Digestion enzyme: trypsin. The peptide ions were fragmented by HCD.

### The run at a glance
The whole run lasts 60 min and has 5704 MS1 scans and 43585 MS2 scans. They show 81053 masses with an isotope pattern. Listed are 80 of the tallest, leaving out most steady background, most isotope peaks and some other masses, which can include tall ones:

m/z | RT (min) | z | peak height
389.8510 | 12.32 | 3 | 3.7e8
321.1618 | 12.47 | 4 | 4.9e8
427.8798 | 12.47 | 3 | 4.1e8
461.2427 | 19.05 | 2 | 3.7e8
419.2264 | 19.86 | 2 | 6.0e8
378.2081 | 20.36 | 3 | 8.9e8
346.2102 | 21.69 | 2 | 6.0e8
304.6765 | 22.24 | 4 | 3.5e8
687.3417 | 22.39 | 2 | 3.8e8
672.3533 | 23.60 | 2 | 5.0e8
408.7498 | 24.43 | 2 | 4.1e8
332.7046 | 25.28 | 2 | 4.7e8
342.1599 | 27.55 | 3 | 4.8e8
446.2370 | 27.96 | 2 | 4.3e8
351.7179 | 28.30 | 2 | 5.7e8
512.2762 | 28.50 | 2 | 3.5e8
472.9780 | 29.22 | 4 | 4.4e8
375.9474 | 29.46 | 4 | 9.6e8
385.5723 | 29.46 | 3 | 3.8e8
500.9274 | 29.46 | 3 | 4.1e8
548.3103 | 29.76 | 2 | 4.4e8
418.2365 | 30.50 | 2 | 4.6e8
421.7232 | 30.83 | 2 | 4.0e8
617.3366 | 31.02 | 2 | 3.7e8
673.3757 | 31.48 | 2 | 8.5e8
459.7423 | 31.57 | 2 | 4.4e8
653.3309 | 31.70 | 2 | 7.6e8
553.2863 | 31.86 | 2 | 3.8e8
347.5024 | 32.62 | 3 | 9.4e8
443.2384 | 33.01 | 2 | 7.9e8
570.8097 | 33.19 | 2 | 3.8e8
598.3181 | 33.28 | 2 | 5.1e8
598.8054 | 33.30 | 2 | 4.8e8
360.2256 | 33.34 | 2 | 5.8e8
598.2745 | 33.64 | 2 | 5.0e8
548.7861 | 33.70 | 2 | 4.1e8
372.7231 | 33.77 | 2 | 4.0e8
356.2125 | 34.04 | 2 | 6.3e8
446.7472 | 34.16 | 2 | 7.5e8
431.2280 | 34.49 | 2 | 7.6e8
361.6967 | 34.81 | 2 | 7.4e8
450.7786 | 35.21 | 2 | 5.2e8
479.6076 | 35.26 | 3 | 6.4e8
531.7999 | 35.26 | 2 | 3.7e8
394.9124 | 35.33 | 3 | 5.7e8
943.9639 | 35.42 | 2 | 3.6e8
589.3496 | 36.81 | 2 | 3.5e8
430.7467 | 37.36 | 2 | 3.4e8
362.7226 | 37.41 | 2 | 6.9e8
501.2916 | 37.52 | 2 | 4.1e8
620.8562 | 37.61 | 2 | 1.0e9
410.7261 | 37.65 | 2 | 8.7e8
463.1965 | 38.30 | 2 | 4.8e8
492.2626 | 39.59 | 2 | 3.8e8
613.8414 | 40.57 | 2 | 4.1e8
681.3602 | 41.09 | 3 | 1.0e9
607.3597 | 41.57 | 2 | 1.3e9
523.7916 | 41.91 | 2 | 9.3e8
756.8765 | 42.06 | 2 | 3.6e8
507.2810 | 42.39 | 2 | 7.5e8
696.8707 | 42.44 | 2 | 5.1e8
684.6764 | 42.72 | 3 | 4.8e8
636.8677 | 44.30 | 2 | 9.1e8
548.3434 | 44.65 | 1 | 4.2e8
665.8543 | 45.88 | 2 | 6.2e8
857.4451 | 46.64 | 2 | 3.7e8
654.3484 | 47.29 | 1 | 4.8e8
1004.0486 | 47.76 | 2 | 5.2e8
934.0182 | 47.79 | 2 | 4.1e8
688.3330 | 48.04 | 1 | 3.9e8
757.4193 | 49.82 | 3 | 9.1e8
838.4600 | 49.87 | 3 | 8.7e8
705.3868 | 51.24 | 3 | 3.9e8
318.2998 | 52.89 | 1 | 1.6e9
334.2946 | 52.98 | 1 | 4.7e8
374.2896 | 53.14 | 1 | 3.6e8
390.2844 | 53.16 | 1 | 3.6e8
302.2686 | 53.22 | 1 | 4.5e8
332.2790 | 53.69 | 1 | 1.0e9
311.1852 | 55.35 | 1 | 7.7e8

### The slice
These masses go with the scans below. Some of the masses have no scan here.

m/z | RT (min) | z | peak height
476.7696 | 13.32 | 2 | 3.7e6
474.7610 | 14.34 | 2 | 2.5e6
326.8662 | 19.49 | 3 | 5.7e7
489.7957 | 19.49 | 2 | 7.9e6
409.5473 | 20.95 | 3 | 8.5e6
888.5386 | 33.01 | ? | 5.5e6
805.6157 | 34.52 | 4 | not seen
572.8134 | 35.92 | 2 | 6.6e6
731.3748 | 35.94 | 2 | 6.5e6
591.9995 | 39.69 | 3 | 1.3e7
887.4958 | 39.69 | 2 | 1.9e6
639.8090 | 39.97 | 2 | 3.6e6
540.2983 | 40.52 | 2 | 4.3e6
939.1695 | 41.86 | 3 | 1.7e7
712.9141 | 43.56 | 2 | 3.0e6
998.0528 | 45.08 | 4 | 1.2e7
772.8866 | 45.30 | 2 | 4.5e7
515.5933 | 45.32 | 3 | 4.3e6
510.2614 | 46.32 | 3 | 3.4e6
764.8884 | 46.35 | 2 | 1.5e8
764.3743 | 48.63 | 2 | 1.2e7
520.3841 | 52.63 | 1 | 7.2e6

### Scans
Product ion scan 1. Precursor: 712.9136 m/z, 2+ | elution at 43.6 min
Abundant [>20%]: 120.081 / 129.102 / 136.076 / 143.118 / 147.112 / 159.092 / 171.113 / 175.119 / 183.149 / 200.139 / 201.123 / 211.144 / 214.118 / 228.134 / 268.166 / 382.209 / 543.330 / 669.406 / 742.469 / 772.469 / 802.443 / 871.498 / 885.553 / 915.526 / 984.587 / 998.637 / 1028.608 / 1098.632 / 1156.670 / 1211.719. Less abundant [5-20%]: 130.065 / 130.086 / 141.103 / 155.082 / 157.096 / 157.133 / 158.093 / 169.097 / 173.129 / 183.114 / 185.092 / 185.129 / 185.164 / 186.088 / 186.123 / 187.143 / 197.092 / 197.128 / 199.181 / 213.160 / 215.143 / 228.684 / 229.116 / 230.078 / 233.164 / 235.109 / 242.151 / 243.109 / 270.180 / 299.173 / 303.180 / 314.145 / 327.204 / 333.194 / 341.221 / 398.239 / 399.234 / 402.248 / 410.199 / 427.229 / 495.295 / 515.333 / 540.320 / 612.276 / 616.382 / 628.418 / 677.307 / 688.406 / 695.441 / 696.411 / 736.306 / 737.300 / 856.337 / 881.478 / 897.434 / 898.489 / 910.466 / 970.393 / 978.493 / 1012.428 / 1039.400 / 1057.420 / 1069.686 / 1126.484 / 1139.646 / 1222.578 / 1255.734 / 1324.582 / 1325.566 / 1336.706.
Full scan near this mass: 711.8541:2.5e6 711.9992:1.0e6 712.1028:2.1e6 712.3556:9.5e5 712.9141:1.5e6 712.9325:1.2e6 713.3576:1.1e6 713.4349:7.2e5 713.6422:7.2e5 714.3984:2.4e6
Peptide call: VNLNIENLLVQR
Confidence: 75%
Other contenders: none close
Assignments: {"158.093": "y1-NH3", "175.119": "y1", "186.123": "a2", "197.092": "b2-NH3", "214.118": "b2", "303.180": "y2", "327.204": "b3", "402.248": "y3", "515.333": "y4", "628.418": "y5", "742.469": "y6", "871.498": "y7", "984.587": "y8", "1098.632": "y9", "1211.719": "y10"}

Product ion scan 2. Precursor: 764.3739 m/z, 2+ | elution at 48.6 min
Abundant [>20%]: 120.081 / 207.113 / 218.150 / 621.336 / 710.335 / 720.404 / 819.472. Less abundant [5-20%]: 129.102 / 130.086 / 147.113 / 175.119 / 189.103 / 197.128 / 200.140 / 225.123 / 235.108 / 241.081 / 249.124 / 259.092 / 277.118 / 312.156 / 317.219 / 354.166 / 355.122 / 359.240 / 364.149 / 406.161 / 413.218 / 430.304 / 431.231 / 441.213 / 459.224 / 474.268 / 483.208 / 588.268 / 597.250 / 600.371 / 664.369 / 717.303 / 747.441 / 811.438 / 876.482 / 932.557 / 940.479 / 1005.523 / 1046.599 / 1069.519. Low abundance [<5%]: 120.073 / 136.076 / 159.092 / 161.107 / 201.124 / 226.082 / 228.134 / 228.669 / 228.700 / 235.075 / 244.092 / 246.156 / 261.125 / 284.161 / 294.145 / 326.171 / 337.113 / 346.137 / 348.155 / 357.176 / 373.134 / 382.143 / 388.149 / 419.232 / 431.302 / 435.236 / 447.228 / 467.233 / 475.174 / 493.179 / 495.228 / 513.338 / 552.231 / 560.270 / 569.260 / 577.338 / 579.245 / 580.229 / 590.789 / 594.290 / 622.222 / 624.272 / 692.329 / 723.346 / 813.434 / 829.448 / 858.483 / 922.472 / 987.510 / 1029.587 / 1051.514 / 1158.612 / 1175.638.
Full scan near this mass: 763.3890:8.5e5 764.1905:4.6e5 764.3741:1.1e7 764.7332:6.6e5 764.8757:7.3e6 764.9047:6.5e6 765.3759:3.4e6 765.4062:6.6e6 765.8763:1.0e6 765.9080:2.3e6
Peptide call: (pyro)-QLSFEEFSM(ox)LVAK
Confidence: 99%
Other contenders: none close
Assignments: {"120.081": "immonium F", "129.102": "y1-H2O", "130.086": "y1-NH3", "147.113": "y1", "197.128": "a2", "200.140": "y2-H2O", "201.124": "y2-NH3", "207.113": "b2-H2O", "218.150": "y2", "225.123": "b2", "284.161": "a3", "294.145": "b3-H2O", "312.156": "b3", "317.219": "y3", "346.137": "int. SFE-H2O", "364.149": "int. SFE", "382.143": "int. FSM(ox)", "388.149": "int. FEE-H2O", "406.161": "int. FEE", "430.304": "y4", "431.231": "a4", "441.213": "b4-H2O", "447.228": "int. SM(ox)LV", "459.224": "b4", "495.228": "int. FSM(ox)L", "513.338": "y5-CH4SO", "560.270": "a5", "577.338": "y5", "588.268": "b5", "600.371": "y6-CH4SO", "664.369": "y6", "717.303": "b6", "747.441": "y7-CH4SO", "811.438": "y7", "876.482": "y8-CH4SO", "922.472": "y8-H2O", "940.479": "y8", "1005.523": "y9-CH4SO", "1051.514": "y9-H2O", "1069.519": "y9"}

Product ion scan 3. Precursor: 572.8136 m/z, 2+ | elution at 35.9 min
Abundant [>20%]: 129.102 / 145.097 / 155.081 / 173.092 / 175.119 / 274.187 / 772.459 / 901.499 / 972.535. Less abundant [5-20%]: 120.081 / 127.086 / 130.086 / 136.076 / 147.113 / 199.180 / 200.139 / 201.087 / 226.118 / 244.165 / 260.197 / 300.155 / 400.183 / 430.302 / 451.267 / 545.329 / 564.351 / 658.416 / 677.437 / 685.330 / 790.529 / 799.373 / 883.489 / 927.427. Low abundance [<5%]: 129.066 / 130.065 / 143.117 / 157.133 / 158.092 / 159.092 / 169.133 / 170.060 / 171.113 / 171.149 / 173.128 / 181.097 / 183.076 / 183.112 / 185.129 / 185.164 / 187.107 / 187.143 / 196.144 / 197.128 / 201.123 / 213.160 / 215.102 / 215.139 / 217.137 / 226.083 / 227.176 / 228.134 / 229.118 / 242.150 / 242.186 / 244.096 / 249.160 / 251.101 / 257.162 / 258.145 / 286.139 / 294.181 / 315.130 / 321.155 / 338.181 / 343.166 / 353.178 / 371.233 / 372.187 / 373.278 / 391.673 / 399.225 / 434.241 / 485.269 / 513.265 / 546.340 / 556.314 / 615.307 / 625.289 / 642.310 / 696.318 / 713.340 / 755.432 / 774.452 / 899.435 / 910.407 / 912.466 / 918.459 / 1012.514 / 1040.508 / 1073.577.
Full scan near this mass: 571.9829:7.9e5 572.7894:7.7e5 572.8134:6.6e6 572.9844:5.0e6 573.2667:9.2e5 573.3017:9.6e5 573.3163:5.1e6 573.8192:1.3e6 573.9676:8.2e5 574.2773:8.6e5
Peptide call: ATAENLDGLLK
Confidence: 99%
Other contenders: none close
Assignments: {"129.102": "y1-H2O", "130.086": "y1-NH3", "145.097": "a2", "147.113": "y1", "155.081": "b2-H2O", "173.092": "b2", "226.118": "b3-H2O", "242.186": "y2-H2O", "260.197": "y2", "286.139": "int. LDG", "315.130": "int. AEN", "373.278": "y3", "399.225": "int. LDGL", "400.183": "int. NLDG", "430.302": "y4", "545.329": "y5", "658.416": "y6", "755.432": "y7-NH3", "772.459": "y7", "883.489": "y8-H2O", "901.499": "y8", "972.535": "y9", "1073.577": "y10"}
Probable second peptide in the scan: GERVENNQLIILYR, charge 3, m/z 572.98; its peaks: y1 175.119, y2 338.181, y3 451.267, y4 564.351, y5 677.437, b6 685.330, b7 799.373, b8 927.427, b9 1040.508

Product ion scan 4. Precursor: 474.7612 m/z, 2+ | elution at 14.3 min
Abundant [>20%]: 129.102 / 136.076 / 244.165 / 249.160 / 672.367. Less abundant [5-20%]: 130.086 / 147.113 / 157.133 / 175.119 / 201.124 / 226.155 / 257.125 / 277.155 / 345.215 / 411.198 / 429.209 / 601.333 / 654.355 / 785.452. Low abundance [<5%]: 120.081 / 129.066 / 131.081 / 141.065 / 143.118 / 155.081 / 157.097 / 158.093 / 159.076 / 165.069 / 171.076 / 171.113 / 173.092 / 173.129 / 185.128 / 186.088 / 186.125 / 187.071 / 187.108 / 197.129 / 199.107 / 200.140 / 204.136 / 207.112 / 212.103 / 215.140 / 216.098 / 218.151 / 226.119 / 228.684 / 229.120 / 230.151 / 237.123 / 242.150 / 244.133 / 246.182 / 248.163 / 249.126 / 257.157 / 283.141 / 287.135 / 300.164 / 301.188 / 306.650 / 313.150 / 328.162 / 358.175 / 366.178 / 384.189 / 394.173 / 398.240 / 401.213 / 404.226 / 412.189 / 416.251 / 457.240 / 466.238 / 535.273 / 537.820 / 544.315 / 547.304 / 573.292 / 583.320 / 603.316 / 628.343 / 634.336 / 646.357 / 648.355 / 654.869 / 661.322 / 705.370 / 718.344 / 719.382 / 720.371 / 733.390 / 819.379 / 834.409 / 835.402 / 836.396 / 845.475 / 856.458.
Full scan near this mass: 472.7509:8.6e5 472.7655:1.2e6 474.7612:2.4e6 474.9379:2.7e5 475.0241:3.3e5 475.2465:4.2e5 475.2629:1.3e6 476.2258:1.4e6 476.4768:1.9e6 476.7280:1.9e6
Peptide call: YIAGQATPK
Confidence: 99%
Other contenders: none close
Assignments: {"129.066": "int. AG", "129.102": "y1-H2O", "130.086": "y1-NH3", "136.076": "immonium Y", "147.113": "y1", "155.081": "int. AT-H2O", "157.133": "int. IA-CO", "158.093": "int. GQ-CO", "171.113": "int. TP-CO", "173.092": "int. AT", "185.128": "int. IA", "186.088": "int. GQ", "199.107": "int. TP", "226.155": "y2-H2O", "242.150": "int. IAG", "244.165": "y2", "249.160": "a2", "257.125": "int. AGQ", "277.155": "b2", "328.162": "int. AGQA", "345.215": "y3", "358.175": "int. GQAT", "398.240": "y4-H2O", "416.251": "y4", "544.315": "y5", "583.320": "y6-H2O", "601.333": "y6", "654.355": "y7-H2O", "672.367": "y7", "785.452": "y8"}

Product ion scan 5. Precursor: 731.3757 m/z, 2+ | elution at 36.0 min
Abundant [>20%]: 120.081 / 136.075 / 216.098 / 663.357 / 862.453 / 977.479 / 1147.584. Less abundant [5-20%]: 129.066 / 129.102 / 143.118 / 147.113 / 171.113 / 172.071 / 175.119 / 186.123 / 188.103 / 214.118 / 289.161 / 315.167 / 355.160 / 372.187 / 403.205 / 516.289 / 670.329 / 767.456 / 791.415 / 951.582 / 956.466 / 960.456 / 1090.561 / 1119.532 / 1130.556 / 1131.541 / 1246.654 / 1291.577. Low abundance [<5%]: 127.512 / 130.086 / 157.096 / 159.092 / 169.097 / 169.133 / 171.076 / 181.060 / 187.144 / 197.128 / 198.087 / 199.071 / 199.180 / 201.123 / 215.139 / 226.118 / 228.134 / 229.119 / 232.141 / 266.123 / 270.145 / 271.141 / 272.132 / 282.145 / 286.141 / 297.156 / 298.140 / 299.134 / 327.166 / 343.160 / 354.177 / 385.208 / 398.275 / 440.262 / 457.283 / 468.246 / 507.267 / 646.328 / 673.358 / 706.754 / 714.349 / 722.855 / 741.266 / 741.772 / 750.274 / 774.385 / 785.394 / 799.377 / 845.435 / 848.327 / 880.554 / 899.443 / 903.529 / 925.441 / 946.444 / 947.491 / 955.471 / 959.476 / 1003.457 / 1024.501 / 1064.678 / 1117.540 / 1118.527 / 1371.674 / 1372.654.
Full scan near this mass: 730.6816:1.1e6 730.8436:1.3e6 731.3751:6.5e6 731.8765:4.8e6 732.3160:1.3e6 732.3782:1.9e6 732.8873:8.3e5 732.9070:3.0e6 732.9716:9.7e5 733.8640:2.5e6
Peptide call: TNVGIDAQFLNNR
Confidence: 99%
Other contenders: none close
Assignments: {"120.081": "immonium F", "129.102": "int. VG-CO", "143.118": "int. GI-CO", "157.096": "int. VG", "171.113": "int. GI", "175.119": "y1", "186.123": "int. NV-CO", "188.103": "a2", "198.087": "b2-H2O", "199.071": "b2-NH3", "201.123": "int. ID-CO", "214.118": "int. NV", "216.098": "b2", "228.134": "int. LN", "229.119": "int. ID", "271.141": "int. NVG", "272.132": "y2-NH3", "286.141": "int. GID", "289.161": "y2", "297.156": "b3-H2O", "298.140": "b3-NH3", "315.167": "b3", "354.177": "b4-H2O", "355.160": "b4-NH3", "372.187": "b4", "385.208": "int. VGID", "403.205": "y3", "468.246": "b5-NH3", "516.289": "y4", "646.328": "y5-NH3", "663.357": "y5", "722.855": "parent-NH3^2", "774.385": "y6-NH3", "791.415": "y6", "862.453": "y7", "959.476": "y8-H2O", "960.456": "y8-NH3", "977.479": "y8", "1090.561": "y9", "1130.556": "y10-NH3", "1147.584": "y10", "1246.654": "y11"}

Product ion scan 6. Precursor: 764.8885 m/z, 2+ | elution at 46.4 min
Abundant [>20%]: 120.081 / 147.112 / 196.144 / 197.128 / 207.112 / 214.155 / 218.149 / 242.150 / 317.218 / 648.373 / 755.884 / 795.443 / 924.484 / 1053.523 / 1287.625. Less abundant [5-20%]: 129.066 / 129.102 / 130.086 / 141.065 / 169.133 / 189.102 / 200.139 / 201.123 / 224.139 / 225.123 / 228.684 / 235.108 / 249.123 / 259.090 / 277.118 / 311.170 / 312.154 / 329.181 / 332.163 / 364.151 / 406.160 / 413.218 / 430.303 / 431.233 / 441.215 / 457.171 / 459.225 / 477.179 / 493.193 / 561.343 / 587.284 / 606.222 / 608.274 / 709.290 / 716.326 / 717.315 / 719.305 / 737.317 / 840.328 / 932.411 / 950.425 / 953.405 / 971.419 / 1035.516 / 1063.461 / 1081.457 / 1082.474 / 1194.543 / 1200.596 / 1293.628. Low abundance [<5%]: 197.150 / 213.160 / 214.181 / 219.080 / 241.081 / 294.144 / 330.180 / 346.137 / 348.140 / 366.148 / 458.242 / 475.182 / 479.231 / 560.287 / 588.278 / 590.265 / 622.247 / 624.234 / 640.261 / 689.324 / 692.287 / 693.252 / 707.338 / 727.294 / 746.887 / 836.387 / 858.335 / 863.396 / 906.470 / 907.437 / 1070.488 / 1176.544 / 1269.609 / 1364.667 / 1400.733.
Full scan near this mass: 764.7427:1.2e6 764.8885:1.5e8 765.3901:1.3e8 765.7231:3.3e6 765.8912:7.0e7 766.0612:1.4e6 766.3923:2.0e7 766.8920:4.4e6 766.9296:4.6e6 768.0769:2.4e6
Compared with scan 2, this peptide measures about 1.03 Da heavier. Shared peaks include that scan's y1, y2, y3 and y4.
Peptide call: QLSFEEFSMLVAK
Confidence: 99%
Other contenders: none close
Assignments: {"120.081": "immonium F", "129.102": "y1-H2O", "130.086": "y1-NH3", "147.112": "y1", "200.139": "y2-H2O", "201.123": "y2-NH3", "207.112": "int. SF-CO", "213.160": "int. LV", "214.155": "a2", "218.149": "y2", "219.080": "int. SM", "224.139": "b2-H2O", "225.123": "b2-NH3", "235.108": "int. SF", "241.081": "int. EE-H2O", "242.150": "b2", "249.123": "int. FE-CO", "259.090": "int. EE", "277.118": "int. FE", "311.170": "b3-H2O", "312.154": "b3-NH3", "317.218": "y3", "329.181": "b3", "332.163": "int. SML", "346.137": "int. SFE-H2O", "348.140": "int. FSM-H2O", "364.151": "int. SFE", "366.148": "int. FSM", "406.160": "int. FEE", "430.303": "y4", "431.233": "int. SMLV", "458.242": "b4-H2O", "459.225": "b4-NH3", "479.231": "int. FSML", "493.193": "int. SFEE", "561.343": "y5", "587.284": "b5-H2O", "648.373": "y6", "716.326": "b6-H2O", "755.884": "parent-H2O^2", "795.443": "y7", "863.396": "b7-H2O", "906.470": "y8-H2O", "924.484": "y8", "950.425": "b8-H2O", "1035.516": "y9-H2O", "1053.523": "y9", "1081.457": "b9-H2O", "1194.543": "b10-H2O", "1200.596": "y10", "1269.609": "y11-H2O", "1287.625": "y11"}

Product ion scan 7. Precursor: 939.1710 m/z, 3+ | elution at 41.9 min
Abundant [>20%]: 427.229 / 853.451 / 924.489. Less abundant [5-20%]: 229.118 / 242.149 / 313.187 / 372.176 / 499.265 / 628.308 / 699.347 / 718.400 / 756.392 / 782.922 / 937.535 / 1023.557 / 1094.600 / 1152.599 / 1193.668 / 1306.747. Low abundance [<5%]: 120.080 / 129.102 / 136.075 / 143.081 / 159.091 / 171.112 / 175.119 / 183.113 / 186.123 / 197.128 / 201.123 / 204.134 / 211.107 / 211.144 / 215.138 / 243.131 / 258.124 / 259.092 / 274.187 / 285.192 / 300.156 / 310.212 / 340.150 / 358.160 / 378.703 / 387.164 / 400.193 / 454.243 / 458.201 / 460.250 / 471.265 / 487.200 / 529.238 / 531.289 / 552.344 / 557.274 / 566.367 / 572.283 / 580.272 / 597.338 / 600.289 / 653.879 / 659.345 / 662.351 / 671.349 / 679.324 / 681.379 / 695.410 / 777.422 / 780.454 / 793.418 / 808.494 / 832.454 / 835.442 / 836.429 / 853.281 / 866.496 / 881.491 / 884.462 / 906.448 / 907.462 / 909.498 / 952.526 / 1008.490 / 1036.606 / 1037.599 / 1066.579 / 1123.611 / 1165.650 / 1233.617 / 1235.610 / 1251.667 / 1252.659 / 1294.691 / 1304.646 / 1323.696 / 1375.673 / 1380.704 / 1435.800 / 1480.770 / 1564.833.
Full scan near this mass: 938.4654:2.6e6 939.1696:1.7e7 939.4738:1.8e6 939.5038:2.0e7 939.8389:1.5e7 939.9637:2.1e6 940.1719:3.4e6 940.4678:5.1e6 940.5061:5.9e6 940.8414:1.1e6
Peptide call: AAVAWEAGKPLVIEEVEVAPPQAGEVR
Confidence: 99%
Other contenders: none close
Assignments: {"143.081": "b2", "159.091": "immonium W", "171.112": "int. AV", "175.119": "y1", "186.123": "int. GK", "201.123": "int. EV-CO", "211.107": "int. EV-H2O", "211.144": "int. PL", "229.118": "int. EV", "242.149": "b3", "258.124": "int. AW", "259.092": "int. EE", "274.187": "y2", "285.192": "a4", "300.156": "int. EVA", "310.212": "int. PLV", "313.187": "b4", "340.150": "int. EEV-H2O", "358.160": "int. EEV", "372.176": "int. IEE", "378.703": "y7^2", "387.164": "int. AWE", "427.229": "y8^2", "458.201": "int. AWEA", "460.250": "y4", "487.200": "int. EEVE", "499.265": "b5", "531.289": "y5", "580.272": "int. PPQAGE", "597.338": "b12^2", "628.308": "b6", "653.879": "b13^2", "659.345": "y6", "671.349": "a7", "681.379": "int. PLVIEE", "699.347": "b7", "718.400": "b14^2", "756.392": "y7", "782.922": "b15^2", "832.454": "b16^2", "835.442": "y8-H2O", "836.429": "y8-NH3", "853.451": "y8", "884.462": "b9", "907.462": "y9-NH3", "924.489": "y9", "1023.557": "y10", "1094.600": "b11", "1152.599": "y11", "1193.668": "b12", "1251.667": "y12", "1306.747": "b13", "1380.704": "y13", "1435.800": "b14", "1564.833": "b15"}

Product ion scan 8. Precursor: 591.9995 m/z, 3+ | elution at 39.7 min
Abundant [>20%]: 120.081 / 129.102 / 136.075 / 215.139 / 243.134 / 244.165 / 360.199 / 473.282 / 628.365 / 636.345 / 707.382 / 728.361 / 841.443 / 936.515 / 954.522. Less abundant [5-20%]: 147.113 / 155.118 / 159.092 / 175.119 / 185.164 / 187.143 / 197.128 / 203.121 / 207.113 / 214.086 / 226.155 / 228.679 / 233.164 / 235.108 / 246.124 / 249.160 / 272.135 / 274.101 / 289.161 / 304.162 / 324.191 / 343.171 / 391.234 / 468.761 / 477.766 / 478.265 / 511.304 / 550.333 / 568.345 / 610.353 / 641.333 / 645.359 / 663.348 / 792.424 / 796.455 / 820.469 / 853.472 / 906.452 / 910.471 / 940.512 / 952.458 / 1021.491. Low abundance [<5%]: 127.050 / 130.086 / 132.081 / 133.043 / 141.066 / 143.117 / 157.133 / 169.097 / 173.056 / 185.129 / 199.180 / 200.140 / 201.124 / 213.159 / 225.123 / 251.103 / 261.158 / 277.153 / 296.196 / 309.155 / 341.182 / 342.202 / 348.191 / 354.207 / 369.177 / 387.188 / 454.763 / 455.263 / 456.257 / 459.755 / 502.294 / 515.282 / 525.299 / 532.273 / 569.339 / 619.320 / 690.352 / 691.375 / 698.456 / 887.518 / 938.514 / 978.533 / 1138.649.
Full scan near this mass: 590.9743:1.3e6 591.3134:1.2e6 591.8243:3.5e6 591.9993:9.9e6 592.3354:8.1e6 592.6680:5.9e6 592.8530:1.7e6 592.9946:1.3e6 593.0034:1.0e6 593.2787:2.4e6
Peptide call: GDTIKLPAGTIAYLANR
Confidence: 99%
Other contenders: none close
Assignments: {"136.075": "immonium Y", "157.133": "int. IA-CO", "169.097": "int. PA", "173.056": "b2", "175.119": "y1", "185.129": "int. IA", "187.143": "int. TI-CO", "197.128": "int. TI-H2O", "207.113": "int. AY-CO", "215.139": "int. TI", "235.108": "int. AY", "249.160": "int. YL-CO", "272.135": "y2-NH3", "274.101": "b3", "277.153": "int. YL", "289.161": "y2", "343.171": "y3-NH3", "348.191": "int. IAY", "354.207": "b7-H2O^2", "360.199": "y3", "369.177": "b4-H2O", "387.188": "b4", "456.257": "y4-NH3", "468.761": "b10-H2O^2", "473.282": "y4", "477.766": "b10^2", "515.282": "b5", "610.353": "b6-H2O", "619.320": "y5-NH3", "628.365": "b6", "636.345": "y5", "690.352": "y6-NH3", "707.382": "y6", "796.455": "b8", "820.469": "y7", "853.472": "b9", "936.515": "b10-H2O", "954.522": "b10", "978.533": "y9", "1138.649": "b12"}

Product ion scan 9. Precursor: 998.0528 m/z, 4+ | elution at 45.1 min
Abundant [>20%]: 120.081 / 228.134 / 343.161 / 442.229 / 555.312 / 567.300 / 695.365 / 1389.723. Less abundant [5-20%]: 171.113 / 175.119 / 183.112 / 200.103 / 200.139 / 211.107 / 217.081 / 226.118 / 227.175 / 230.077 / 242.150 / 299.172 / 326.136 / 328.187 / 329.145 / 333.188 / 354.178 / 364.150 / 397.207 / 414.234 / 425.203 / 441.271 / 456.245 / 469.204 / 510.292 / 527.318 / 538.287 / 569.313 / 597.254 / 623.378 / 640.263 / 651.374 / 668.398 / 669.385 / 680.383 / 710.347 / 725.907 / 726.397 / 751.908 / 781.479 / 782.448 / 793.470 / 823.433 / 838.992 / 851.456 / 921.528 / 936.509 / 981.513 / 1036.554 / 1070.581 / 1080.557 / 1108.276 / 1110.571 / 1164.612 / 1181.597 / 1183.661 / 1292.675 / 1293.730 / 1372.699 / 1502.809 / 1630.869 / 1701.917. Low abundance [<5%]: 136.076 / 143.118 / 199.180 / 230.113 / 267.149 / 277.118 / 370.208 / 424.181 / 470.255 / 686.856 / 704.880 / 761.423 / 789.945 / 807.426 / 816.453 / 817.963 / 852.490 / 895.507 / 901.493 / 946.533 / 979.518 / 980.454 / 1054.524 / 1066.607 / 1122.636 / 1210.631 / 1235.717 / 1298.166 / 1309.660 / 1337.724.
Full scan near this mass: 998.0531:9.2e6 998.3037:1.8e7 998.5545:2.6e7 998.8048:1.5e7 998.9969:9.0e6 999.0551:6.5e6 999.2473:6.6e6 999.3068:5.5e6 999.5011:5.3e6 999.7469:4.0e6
Peptide call: LNDVLLLQLDRPATLNTQVAVAQLPQQDQLLPHGTR
Confidence: 99%
Other contenders: none close
Assignments: {"143.118": "int. VA-CO", "171.113": "int. VA", "175.119": "y1", "199.180": "int. LL-CO", "200.103": "int. AQ", "200.139": "a2", "211.107": "b2-NH3", "226.118": "int. PQ", "227.175": "int. LL", "228.134": "b2", "230.077": "int. ND", "230.113": "int. TQ", "242.150": "int. LQ", "299.172": "int. QVA", "326.136": "b3-NH3", "328.187": "int. DVL", "329.145": "int. NDV", "333.188": "y3", "343.161": "b3", "354.178": "int. PQQ", "370.208": "int. AVAQ", "414.234": "a4", "425.203": "b4-NH3", "441.271": "int. DVLL", "442.229": "b4", "469.204": "int. PQQD", "527.318": "a5", "538.287": "b5-NH3", "555.312": "b5", "567.300": "y5", "651.374": "b6-NH3", "668.398": "b6", "680.383": "y6", "686.856": "y12-NH3^2", "695.365": "y12^2", "710.347": "int. PQQDQL", "751.908": "y13^2", "781.479": "b7", "793.470": "y7", "807.426": "y14-NH3^2", "851.456": "y15^2", "895.507": "b16^2", "921.528": "y8", "936.509": "y17^2", "1036.554": "y9", "1164.612": "y10", "1292.675": "y11", "1372.699": "y12-NH3", "1389.723": "y12", "1502.809": "y13", "1630.869": "y14", "1701.917": "y15"}

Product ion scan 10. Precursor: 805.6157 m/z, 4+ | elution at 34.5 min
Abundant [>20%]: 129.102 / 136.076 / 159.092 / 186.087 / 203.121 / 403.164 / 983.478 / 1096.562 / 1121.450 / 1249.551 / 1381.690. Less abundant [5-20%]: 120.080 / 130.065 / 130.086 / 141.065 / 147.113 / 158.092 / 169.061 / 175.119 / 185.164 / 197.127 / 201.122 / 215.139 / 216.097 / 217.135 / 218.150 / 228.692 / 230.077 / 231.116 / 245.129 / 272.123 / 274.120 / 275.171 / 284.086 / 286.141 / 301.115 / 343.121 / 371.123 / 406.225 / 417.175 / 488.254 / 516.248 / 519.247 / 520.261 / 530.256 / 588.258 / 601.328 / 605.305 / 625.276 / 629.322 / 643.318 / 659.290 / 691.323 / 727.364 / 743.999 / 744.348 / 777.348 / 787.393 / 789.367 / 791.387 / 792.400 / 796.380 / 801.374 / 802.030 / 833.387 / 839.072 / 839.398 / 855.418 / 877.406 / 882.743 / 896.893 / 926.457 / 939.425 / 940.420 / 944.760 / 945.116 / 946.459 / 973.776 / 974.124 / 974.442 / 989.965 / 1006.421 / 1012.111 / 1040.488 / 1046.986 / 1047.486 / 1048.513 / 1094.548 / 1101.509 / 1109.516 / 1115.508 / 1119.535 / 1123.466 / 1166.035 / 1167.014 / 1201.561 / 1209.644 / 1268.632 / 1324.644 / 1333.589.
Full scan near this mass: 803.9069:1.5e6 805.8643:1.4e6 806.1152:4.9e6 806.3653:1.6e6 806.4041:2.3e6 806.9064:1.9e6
Peptide call: ANDSWMLATHNVSTNTNIKDNDGDGSWGAK
Confidence: 99%
Other contenders: none close
Assignments: {"129.102": "y1-H2O", "130.086": "y1-NH3", "147.113": "y1", "158.092": "a2", "159.092": "immonium W", "169.061": "b2-NH3", "186.087": "b2", "201.122": "y2-NH3", "218.150": "y2", "230.077": "int. GDG", "275.171": "y3", "284.086": "b3-NH3", "301.115": "b3", "371.123": "b4-NH3", "605.305": "y6", "625.276": "y12^2", "743.999": "y21^3", "777.348": "y8", "789.367": "y15^2", "801.374": "y23^3", "839.072": "y24^3", "882.743": "y25^3", "896.893": "y17^2", "940.420": "y18^2", "944.760": "y26^3", "973.776": "y27^3", "989.965": "y19^2", "1006.421": "y10", "1012.111": "y28^3", "1046.986": "y20^2", "1047.486": "y20^2 iso1", "1115.508": "y21^2", "1121.450": "y11", "1166.035": "y22^2", "1201.561": "y23^2", "1249.551": "y12"}
Probable second peptide in the scan: MVGDIIGAQSYASTAK, charge 2, m/z 806.41; its peaks: b2 231.116, b4 403.164, b5 516.248, y7 727.364, y8 855.418, y9 926.457, y10 983.478, y11 1096.562, y12 1209.644, y14 1381.690

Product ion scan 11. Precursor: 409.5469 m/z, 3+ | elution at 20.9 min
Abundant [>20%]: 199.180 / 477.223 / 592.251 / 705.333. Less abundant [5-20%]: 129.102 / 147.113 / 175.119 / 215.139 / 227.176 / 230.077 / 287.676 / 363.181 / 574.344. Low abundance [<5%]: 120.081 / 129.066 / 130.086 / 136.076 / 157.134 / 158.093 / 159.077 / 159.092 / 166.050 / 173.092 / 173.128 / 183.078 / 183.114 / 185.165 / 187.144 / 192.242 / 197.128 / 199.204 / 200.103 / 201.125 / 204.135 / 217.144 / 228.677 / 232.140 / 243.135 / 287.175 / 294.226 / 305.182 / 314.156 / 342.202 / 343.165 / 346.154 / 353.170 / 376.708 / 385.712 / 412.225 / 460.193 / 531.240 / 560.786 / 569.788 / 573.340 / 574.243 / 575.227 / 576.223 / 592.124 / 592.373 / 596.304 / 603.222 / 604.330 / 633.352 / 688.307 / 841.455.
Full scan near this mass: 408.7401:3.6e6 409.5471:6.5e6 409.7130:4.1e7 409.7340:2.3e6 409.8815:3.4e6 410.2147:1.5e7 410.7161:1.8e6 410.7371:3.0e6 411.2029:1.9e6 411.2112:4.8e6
Peptide call: not identified

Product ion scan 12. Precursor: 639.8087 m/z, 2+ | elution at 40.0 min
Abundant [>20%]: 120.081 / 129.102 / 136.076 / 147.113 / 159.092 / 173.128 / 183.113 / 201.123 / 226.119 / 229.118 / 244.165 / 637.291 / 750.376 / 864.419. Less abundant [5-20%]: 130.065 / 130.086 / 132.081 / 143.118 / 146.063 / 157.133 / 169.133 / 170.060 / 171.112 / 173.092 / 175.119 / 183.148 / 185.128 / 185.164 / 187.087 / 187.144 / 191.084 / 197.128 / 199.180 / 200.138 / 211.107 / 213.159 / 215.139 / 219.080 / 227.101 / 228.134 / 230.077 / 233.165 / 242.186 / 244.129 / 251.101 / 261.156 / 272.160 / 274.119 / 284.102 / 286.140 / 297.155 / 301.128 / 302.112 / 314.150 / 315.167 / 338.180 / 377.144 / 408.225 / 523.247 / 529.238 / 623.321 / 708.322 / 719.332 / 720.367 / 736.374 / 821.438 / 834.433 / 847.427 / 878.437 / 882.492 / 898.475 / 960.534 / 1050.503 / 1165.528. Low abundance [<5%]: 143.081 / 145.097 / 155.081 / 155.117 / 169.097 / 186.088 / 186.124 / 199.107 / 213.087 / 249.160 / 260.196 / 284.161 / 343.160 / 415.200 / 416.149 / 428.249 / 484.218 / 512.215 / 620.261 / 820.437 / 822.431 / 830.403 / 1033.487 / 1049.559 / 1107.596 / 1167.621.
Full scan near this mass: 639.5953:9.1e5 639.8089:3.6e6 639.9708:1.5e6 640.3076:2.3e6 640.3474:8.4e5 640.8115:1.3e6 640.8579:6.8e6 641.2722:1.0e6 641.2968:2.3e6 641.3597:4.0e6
Peptide call: LDWNINDFNK
Confidence: 99%
Other contenders: none close
Assignments: {"120.081": "immonium F", "129.102": "y1-H2O", "130.086": "y1-NH3", "147.113": "y1", "159.092": "immonium W", "201.123": "a2", "211.107": "b2-H2O", "229.118": "b2", "244.129": "y2-NH3", "261.156": "y2", "343.160": "int. IND", "377.144": "int. NDF", "408.225": "y3", "415.200": "b3", "512.215": "b4-NH3", "523.247": "y4", "529.238": "b4", "620.261": "y5-NH3", "637.291": "y5", "750.376": "y6", "864.419": "y7", "1033.487": "y8-NH3", "1050.503": "y8", "1165.528": "y9"}

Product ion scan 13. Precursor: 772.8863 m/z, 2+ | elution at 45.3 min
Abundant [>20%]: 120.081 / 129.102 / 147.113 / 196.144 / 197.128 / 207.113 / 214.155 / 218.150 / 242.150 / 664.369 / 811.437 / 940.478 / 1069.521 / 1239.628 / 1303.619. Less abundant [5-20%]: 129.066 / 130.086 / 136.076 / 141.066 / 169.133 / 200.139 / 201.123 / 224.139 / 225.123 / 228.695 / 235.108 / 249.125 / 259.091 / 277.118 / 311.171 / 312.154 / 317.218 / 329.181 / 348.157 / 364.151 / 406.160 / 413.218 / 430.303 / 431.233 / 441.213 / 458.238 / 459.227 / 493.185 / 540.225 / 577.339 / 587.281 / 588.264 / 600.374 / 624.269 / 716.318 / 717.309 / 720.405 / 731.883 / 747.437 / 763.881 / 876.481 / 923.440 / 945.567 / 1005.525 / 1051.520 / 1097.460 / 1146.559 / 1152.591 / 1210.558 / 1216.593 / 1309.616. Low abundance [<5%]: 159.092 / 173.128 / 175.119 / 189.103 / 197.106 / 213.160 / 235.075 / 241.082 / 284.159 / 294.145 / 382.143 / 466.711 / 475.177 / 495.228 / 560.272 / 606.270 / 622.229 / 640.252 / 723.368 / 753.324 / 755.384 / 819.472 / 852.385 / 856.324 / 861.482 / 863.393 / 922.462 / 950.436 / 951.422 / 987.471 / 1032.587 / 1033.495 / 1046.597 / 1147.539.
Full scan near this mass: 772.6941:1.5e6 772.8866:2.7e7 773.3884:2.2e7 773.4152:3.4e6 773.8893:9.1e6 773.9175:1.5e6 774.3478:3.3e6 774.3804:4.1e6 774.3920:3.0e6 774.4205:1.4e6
Relative to scan 6, this peptide measures about 16.00 Da heavier. Shared peaks include that scan's b2, b3, y1, y2, y3 and y4. Moved by the same mass: that scan's y5 to 577.339, y6 to 664.369, y7 to 811.437, y8 to 940.478, y9 to 1069.521.
Peptide call: QLSFEEFSM(ox)LVAK
Confidence: 99%
Other contenders: none close
Assignments: {"120.081": "immonium F", "129.102": "y1-H2O", "130.086": "y1-NH3", "147.113": "y1", "200.139": "y2-H2O", "201.123": "y2-NH3", "207.113": "int. SF-CO", "213.160": "int. LV", "214.155": "a2", "218.150": "y2", "224.139": "b2-H2O", "225.123": "b2-NH3", "235.075": "int. SM(ox)", "235.108": "int. SF", "241.082": "int. EE-H2O", "242.150": "b2", "249.125": "int. FE-CO", "259.091": "int. EE", "277.118": "int. FE", "311.171": "b3-H2O", "312.154": "b3-NH3", "317.218": "y3", "329.181": "b3", "348.157": "int. SM(ox)L", "364.151": "int. SFE", "382.143": "int. FSM(ox)", "406.160": "int. FEE", "430.303": "y4", "431.233": "int. M(ox)LVA", "458.238": "b4-H2O", "459.227": "b4-NH3", "495.228": "int. FSM(ox)L", "577.339": "y5", "587.281": "b5-H2O", "588.264": "b5-NH3", "600.374": "y6-CH4SO", "664.369": "y6", "716.318": "b6-H2O", "717.309": "b6-NH3", "747.437": "y7-CH4SO", "763.881": "parent-H2O^2", "811.437": "y7", "863.393": "b7-H2O", "876.481": "y8-CH4SO", "922.462": "y8-H2O", "940.478": "y8", "1005.525": "y9-CH4SO", "1051.520": "y9-H2O", "1069.521": "y9", "1097.460": "b9-H2O", "1152.591": "y10-CH4SO", "1216.593": "y10", "1239.628": "y11-CH4SO", "1303.619": "y11", "1309.616": "b11-H2O"}

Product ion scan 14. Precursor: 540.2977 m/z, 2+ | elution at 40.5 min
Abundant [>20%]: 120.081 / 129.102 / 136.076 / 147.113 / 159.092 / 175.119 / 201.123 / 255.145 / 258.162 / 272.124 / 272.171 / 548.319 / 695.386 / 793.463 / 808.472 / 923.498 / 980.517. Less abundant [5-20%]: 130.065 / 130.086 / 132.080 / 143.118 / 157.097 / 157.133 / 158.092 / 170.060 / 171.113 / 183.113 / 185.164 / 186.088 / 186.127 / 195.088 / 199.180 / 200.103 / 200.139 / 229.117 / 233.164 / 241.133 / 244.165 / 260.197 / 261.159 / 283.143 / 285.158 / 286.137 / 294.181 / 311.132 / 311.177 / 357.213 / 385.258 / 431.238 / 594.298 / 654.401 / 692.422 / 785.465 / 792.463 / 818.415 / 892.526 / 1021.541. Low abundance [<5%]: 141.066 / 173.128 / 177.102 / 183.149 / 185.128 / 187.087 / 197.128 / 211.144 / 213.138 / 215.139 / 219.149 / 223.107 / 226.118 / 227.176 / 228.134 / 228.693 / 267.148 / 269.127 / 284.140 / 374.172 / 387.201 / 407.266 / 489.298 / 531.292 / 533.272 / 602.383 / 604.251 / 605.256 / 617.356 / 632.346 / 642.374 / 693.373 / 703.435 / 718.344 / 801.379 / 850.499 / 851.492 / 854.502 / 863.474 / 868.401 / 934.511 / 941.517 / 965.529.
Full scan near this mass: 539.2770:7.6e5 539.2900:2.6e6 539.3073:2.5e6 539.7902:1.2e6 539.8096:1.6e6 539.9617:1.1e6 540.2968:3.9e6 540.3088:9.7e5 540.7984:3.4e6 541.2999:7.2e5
Peptide call: VGDIFYIPR
Confidence: 99%
Other contenders: none close
Assignments: {"120.081": "immonium F", "129.102": "a2", "136.076": "immonium Y", "157.097": "b2", "158.092": "y1-NH3", "175.119": "y1", "183.149": "int. IP-CO", "201.123": "int. DI-CO", "211.144": "int. IP", "229.117": "int. DI", "233.164": "int. IF-CO", "255.145": "y2-NH3", "261.159": "int. IF", "272.124": "b3", "272.171": "y2", "286.137": "int. GDI", "385.258": "y3", "531.292": "parent-H2O^2", "548.319": "y4", "695.386": "y5", "808.472": "y6", "923.498": "y7", "980.517": "y8"}

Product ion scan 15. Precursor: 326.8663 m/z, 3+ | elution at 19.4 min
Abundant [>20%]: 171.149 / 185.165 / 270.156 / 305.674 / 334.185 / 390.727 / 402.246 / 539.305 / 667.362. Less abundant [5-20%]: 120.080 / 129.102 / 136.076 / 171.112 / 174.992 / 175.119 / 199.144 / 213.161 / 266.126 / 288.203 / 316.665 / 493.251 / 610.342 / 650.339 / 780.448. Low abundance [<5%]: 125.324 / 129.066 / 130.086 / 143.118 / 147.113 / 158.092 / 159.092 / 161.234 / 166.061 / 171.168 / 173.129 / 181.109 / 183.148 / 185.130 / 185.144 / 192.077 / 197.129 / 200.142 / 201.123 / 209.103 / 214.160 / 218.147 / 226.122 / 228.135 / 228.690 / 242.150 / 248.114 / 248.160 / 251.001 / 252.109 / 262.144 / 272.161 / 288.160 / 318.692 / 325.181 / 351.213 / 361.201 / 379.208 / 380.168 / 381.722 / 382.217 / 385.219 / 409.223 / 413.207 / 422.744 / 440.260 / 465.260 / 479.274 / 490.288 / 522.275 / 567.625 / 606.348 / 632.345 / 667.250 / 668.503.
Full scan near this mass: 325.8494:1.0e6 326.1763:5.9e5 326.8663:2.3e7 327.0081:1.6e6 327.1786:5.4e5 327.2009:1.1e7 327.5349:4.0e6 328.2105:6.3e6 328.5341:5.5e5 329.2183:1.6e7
Peptide call: VVLGAHNLR
Confidence: 99%
Other contenders: none close
Assignments: {"129.066": "int. GA", "143.118": "int. LG-CO", "158.092": "y1-NH3", "171.112": "int. LG", "171.149": "a2", "175.119": "y1", "181.109": "int. AH-CO", "185.165": "int. VL-CO", "199.144": "b2", "209.103": "int. AH", "213.161": "int. VL", "228.135": "int. NL", "242.150": "int. LGA", "252.109": "int. HN", "266.126": "int. GAH", "270.156": "y4^2", "288.203": "y2", "305.674": "y5^2", "334.185": "y6^2", "379.208": "int. LGAH", "380.168": "int. GAHN", "382.217": "y7-NH3^2", "385.219": "y3-NH3", "390.727": "y7^2", "402.246": "y3", "440.260": "y8^2", "522.275": "y4-NH3", "539.305": "y4", "610.342": "y5", "650.339": "y6-NH3", "667.362": "y6", "780.448": "y7"}

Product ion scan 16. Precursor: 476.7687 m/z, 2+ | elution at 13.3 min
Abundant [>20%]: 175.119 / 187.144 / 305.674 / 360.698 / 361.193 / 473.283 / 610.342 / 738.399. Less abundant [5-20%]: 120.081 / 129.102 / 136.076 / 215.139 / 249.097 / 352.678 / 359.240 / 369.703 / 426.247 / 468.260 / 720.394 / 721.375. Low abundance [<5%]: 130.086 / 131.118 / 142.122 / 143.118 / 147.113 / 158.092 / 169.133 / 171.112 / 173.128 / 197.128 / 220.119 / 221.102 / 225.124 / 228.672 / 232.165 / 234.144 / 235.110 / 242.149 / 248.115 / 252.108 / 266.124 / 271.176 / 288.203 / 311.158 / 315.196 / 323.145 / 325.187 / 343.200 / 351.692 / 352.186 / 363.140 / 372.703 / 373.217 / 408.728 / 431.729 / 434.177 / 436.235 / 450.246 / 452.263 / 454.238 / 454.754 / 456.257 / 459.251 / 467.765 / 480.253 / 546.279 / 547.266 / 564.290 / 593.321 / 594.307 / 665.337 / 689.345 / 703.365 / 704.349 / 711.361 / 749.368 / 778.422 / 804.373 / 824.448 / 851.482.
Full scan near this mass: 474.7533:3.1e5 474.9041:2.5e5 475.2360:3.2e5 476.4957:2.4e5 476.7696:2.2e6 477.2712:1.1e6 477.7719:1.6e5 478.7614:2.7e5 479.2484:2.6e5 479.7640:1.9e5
Peptide call: TLQHNALR
Confidence: 99%
Other contenders: none close
Assignments: {"158.092": "y1-NH3", "175.119": "y1", "187.144": "a2", "197.128": "b2-H2O", "215.139": "b2", "242.149": "int. LQ", "252.108": "int. HN", "266.124": "int. QH", "271.176": "y2-NH3", "288.203": "y2", "305.674": "y5^2", "323.145": "int. HNA", "325.187": "b3-H2O", "343.200": "b3", "359.240": "y3", "361.193": "y6-NH3^2", "369.703": "y6^2", "426.247": "y7^2", "452.263": "a4", "456.257": "y4-NH3", "467.765": "parent-H2O^2", "468.260": "parent-NH3^2", "473.283": "y4", "480.253": "b4", "593.321": "y5-NH3", "610.342": "y5", "665.337": "b6", "721.375": "y6-NH3", "738.399": "y6", "778.422": "b7", "851.482": "y7"}

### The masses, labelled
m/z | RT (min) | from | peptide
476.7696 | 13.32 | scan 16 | TLQHNALR
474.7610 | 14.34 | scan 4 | YIAGQATPK
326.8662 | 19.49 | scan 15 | VVLGAHNLR
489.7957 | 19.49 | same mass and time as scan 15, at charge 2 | VVLGAHNLR
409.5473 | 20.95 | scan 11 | unknown
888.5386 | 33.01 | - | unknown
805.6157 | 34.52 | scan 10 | ANDSWMLATHNVSTNTNIKDNDGDGSWGAK
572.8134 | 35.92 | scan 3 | ATAENLDGLLK
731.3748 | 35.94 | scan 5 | TNVGIDAQFLNNR
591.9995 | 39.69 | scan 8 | GDTIKLPAGTIAYLANR
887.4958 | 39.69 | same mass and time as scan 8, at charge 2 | GDTIKLPAGTIAYLANR
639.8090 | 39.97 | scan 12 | LDWNINDFNK
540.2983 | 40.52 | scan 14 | VGDIFYIPR
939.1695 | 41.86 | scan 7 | AAVAWEAGKPLVIEEVEVAPPQAGEVR
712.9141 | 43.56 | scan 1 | VNLNIENLLVQR (uncertain)
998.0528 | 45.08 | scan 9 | LNDVLLLQLDRPATLNTQVAVAQLPQQDQLLPHGTR
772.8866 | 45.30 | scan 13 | QLSFEEFSM(ox)LVAK
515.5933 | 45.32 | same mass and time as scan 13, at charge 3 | QLSFEEFSM(ox)LVAK
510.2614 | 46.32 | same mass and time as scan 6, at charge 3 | QLSFEEFSMLVAK
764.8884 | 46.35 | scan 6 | QLSFEEFSMLVAK
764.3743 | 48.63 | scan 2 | (pyro)-QLSFEEFSM(ox)LVAK
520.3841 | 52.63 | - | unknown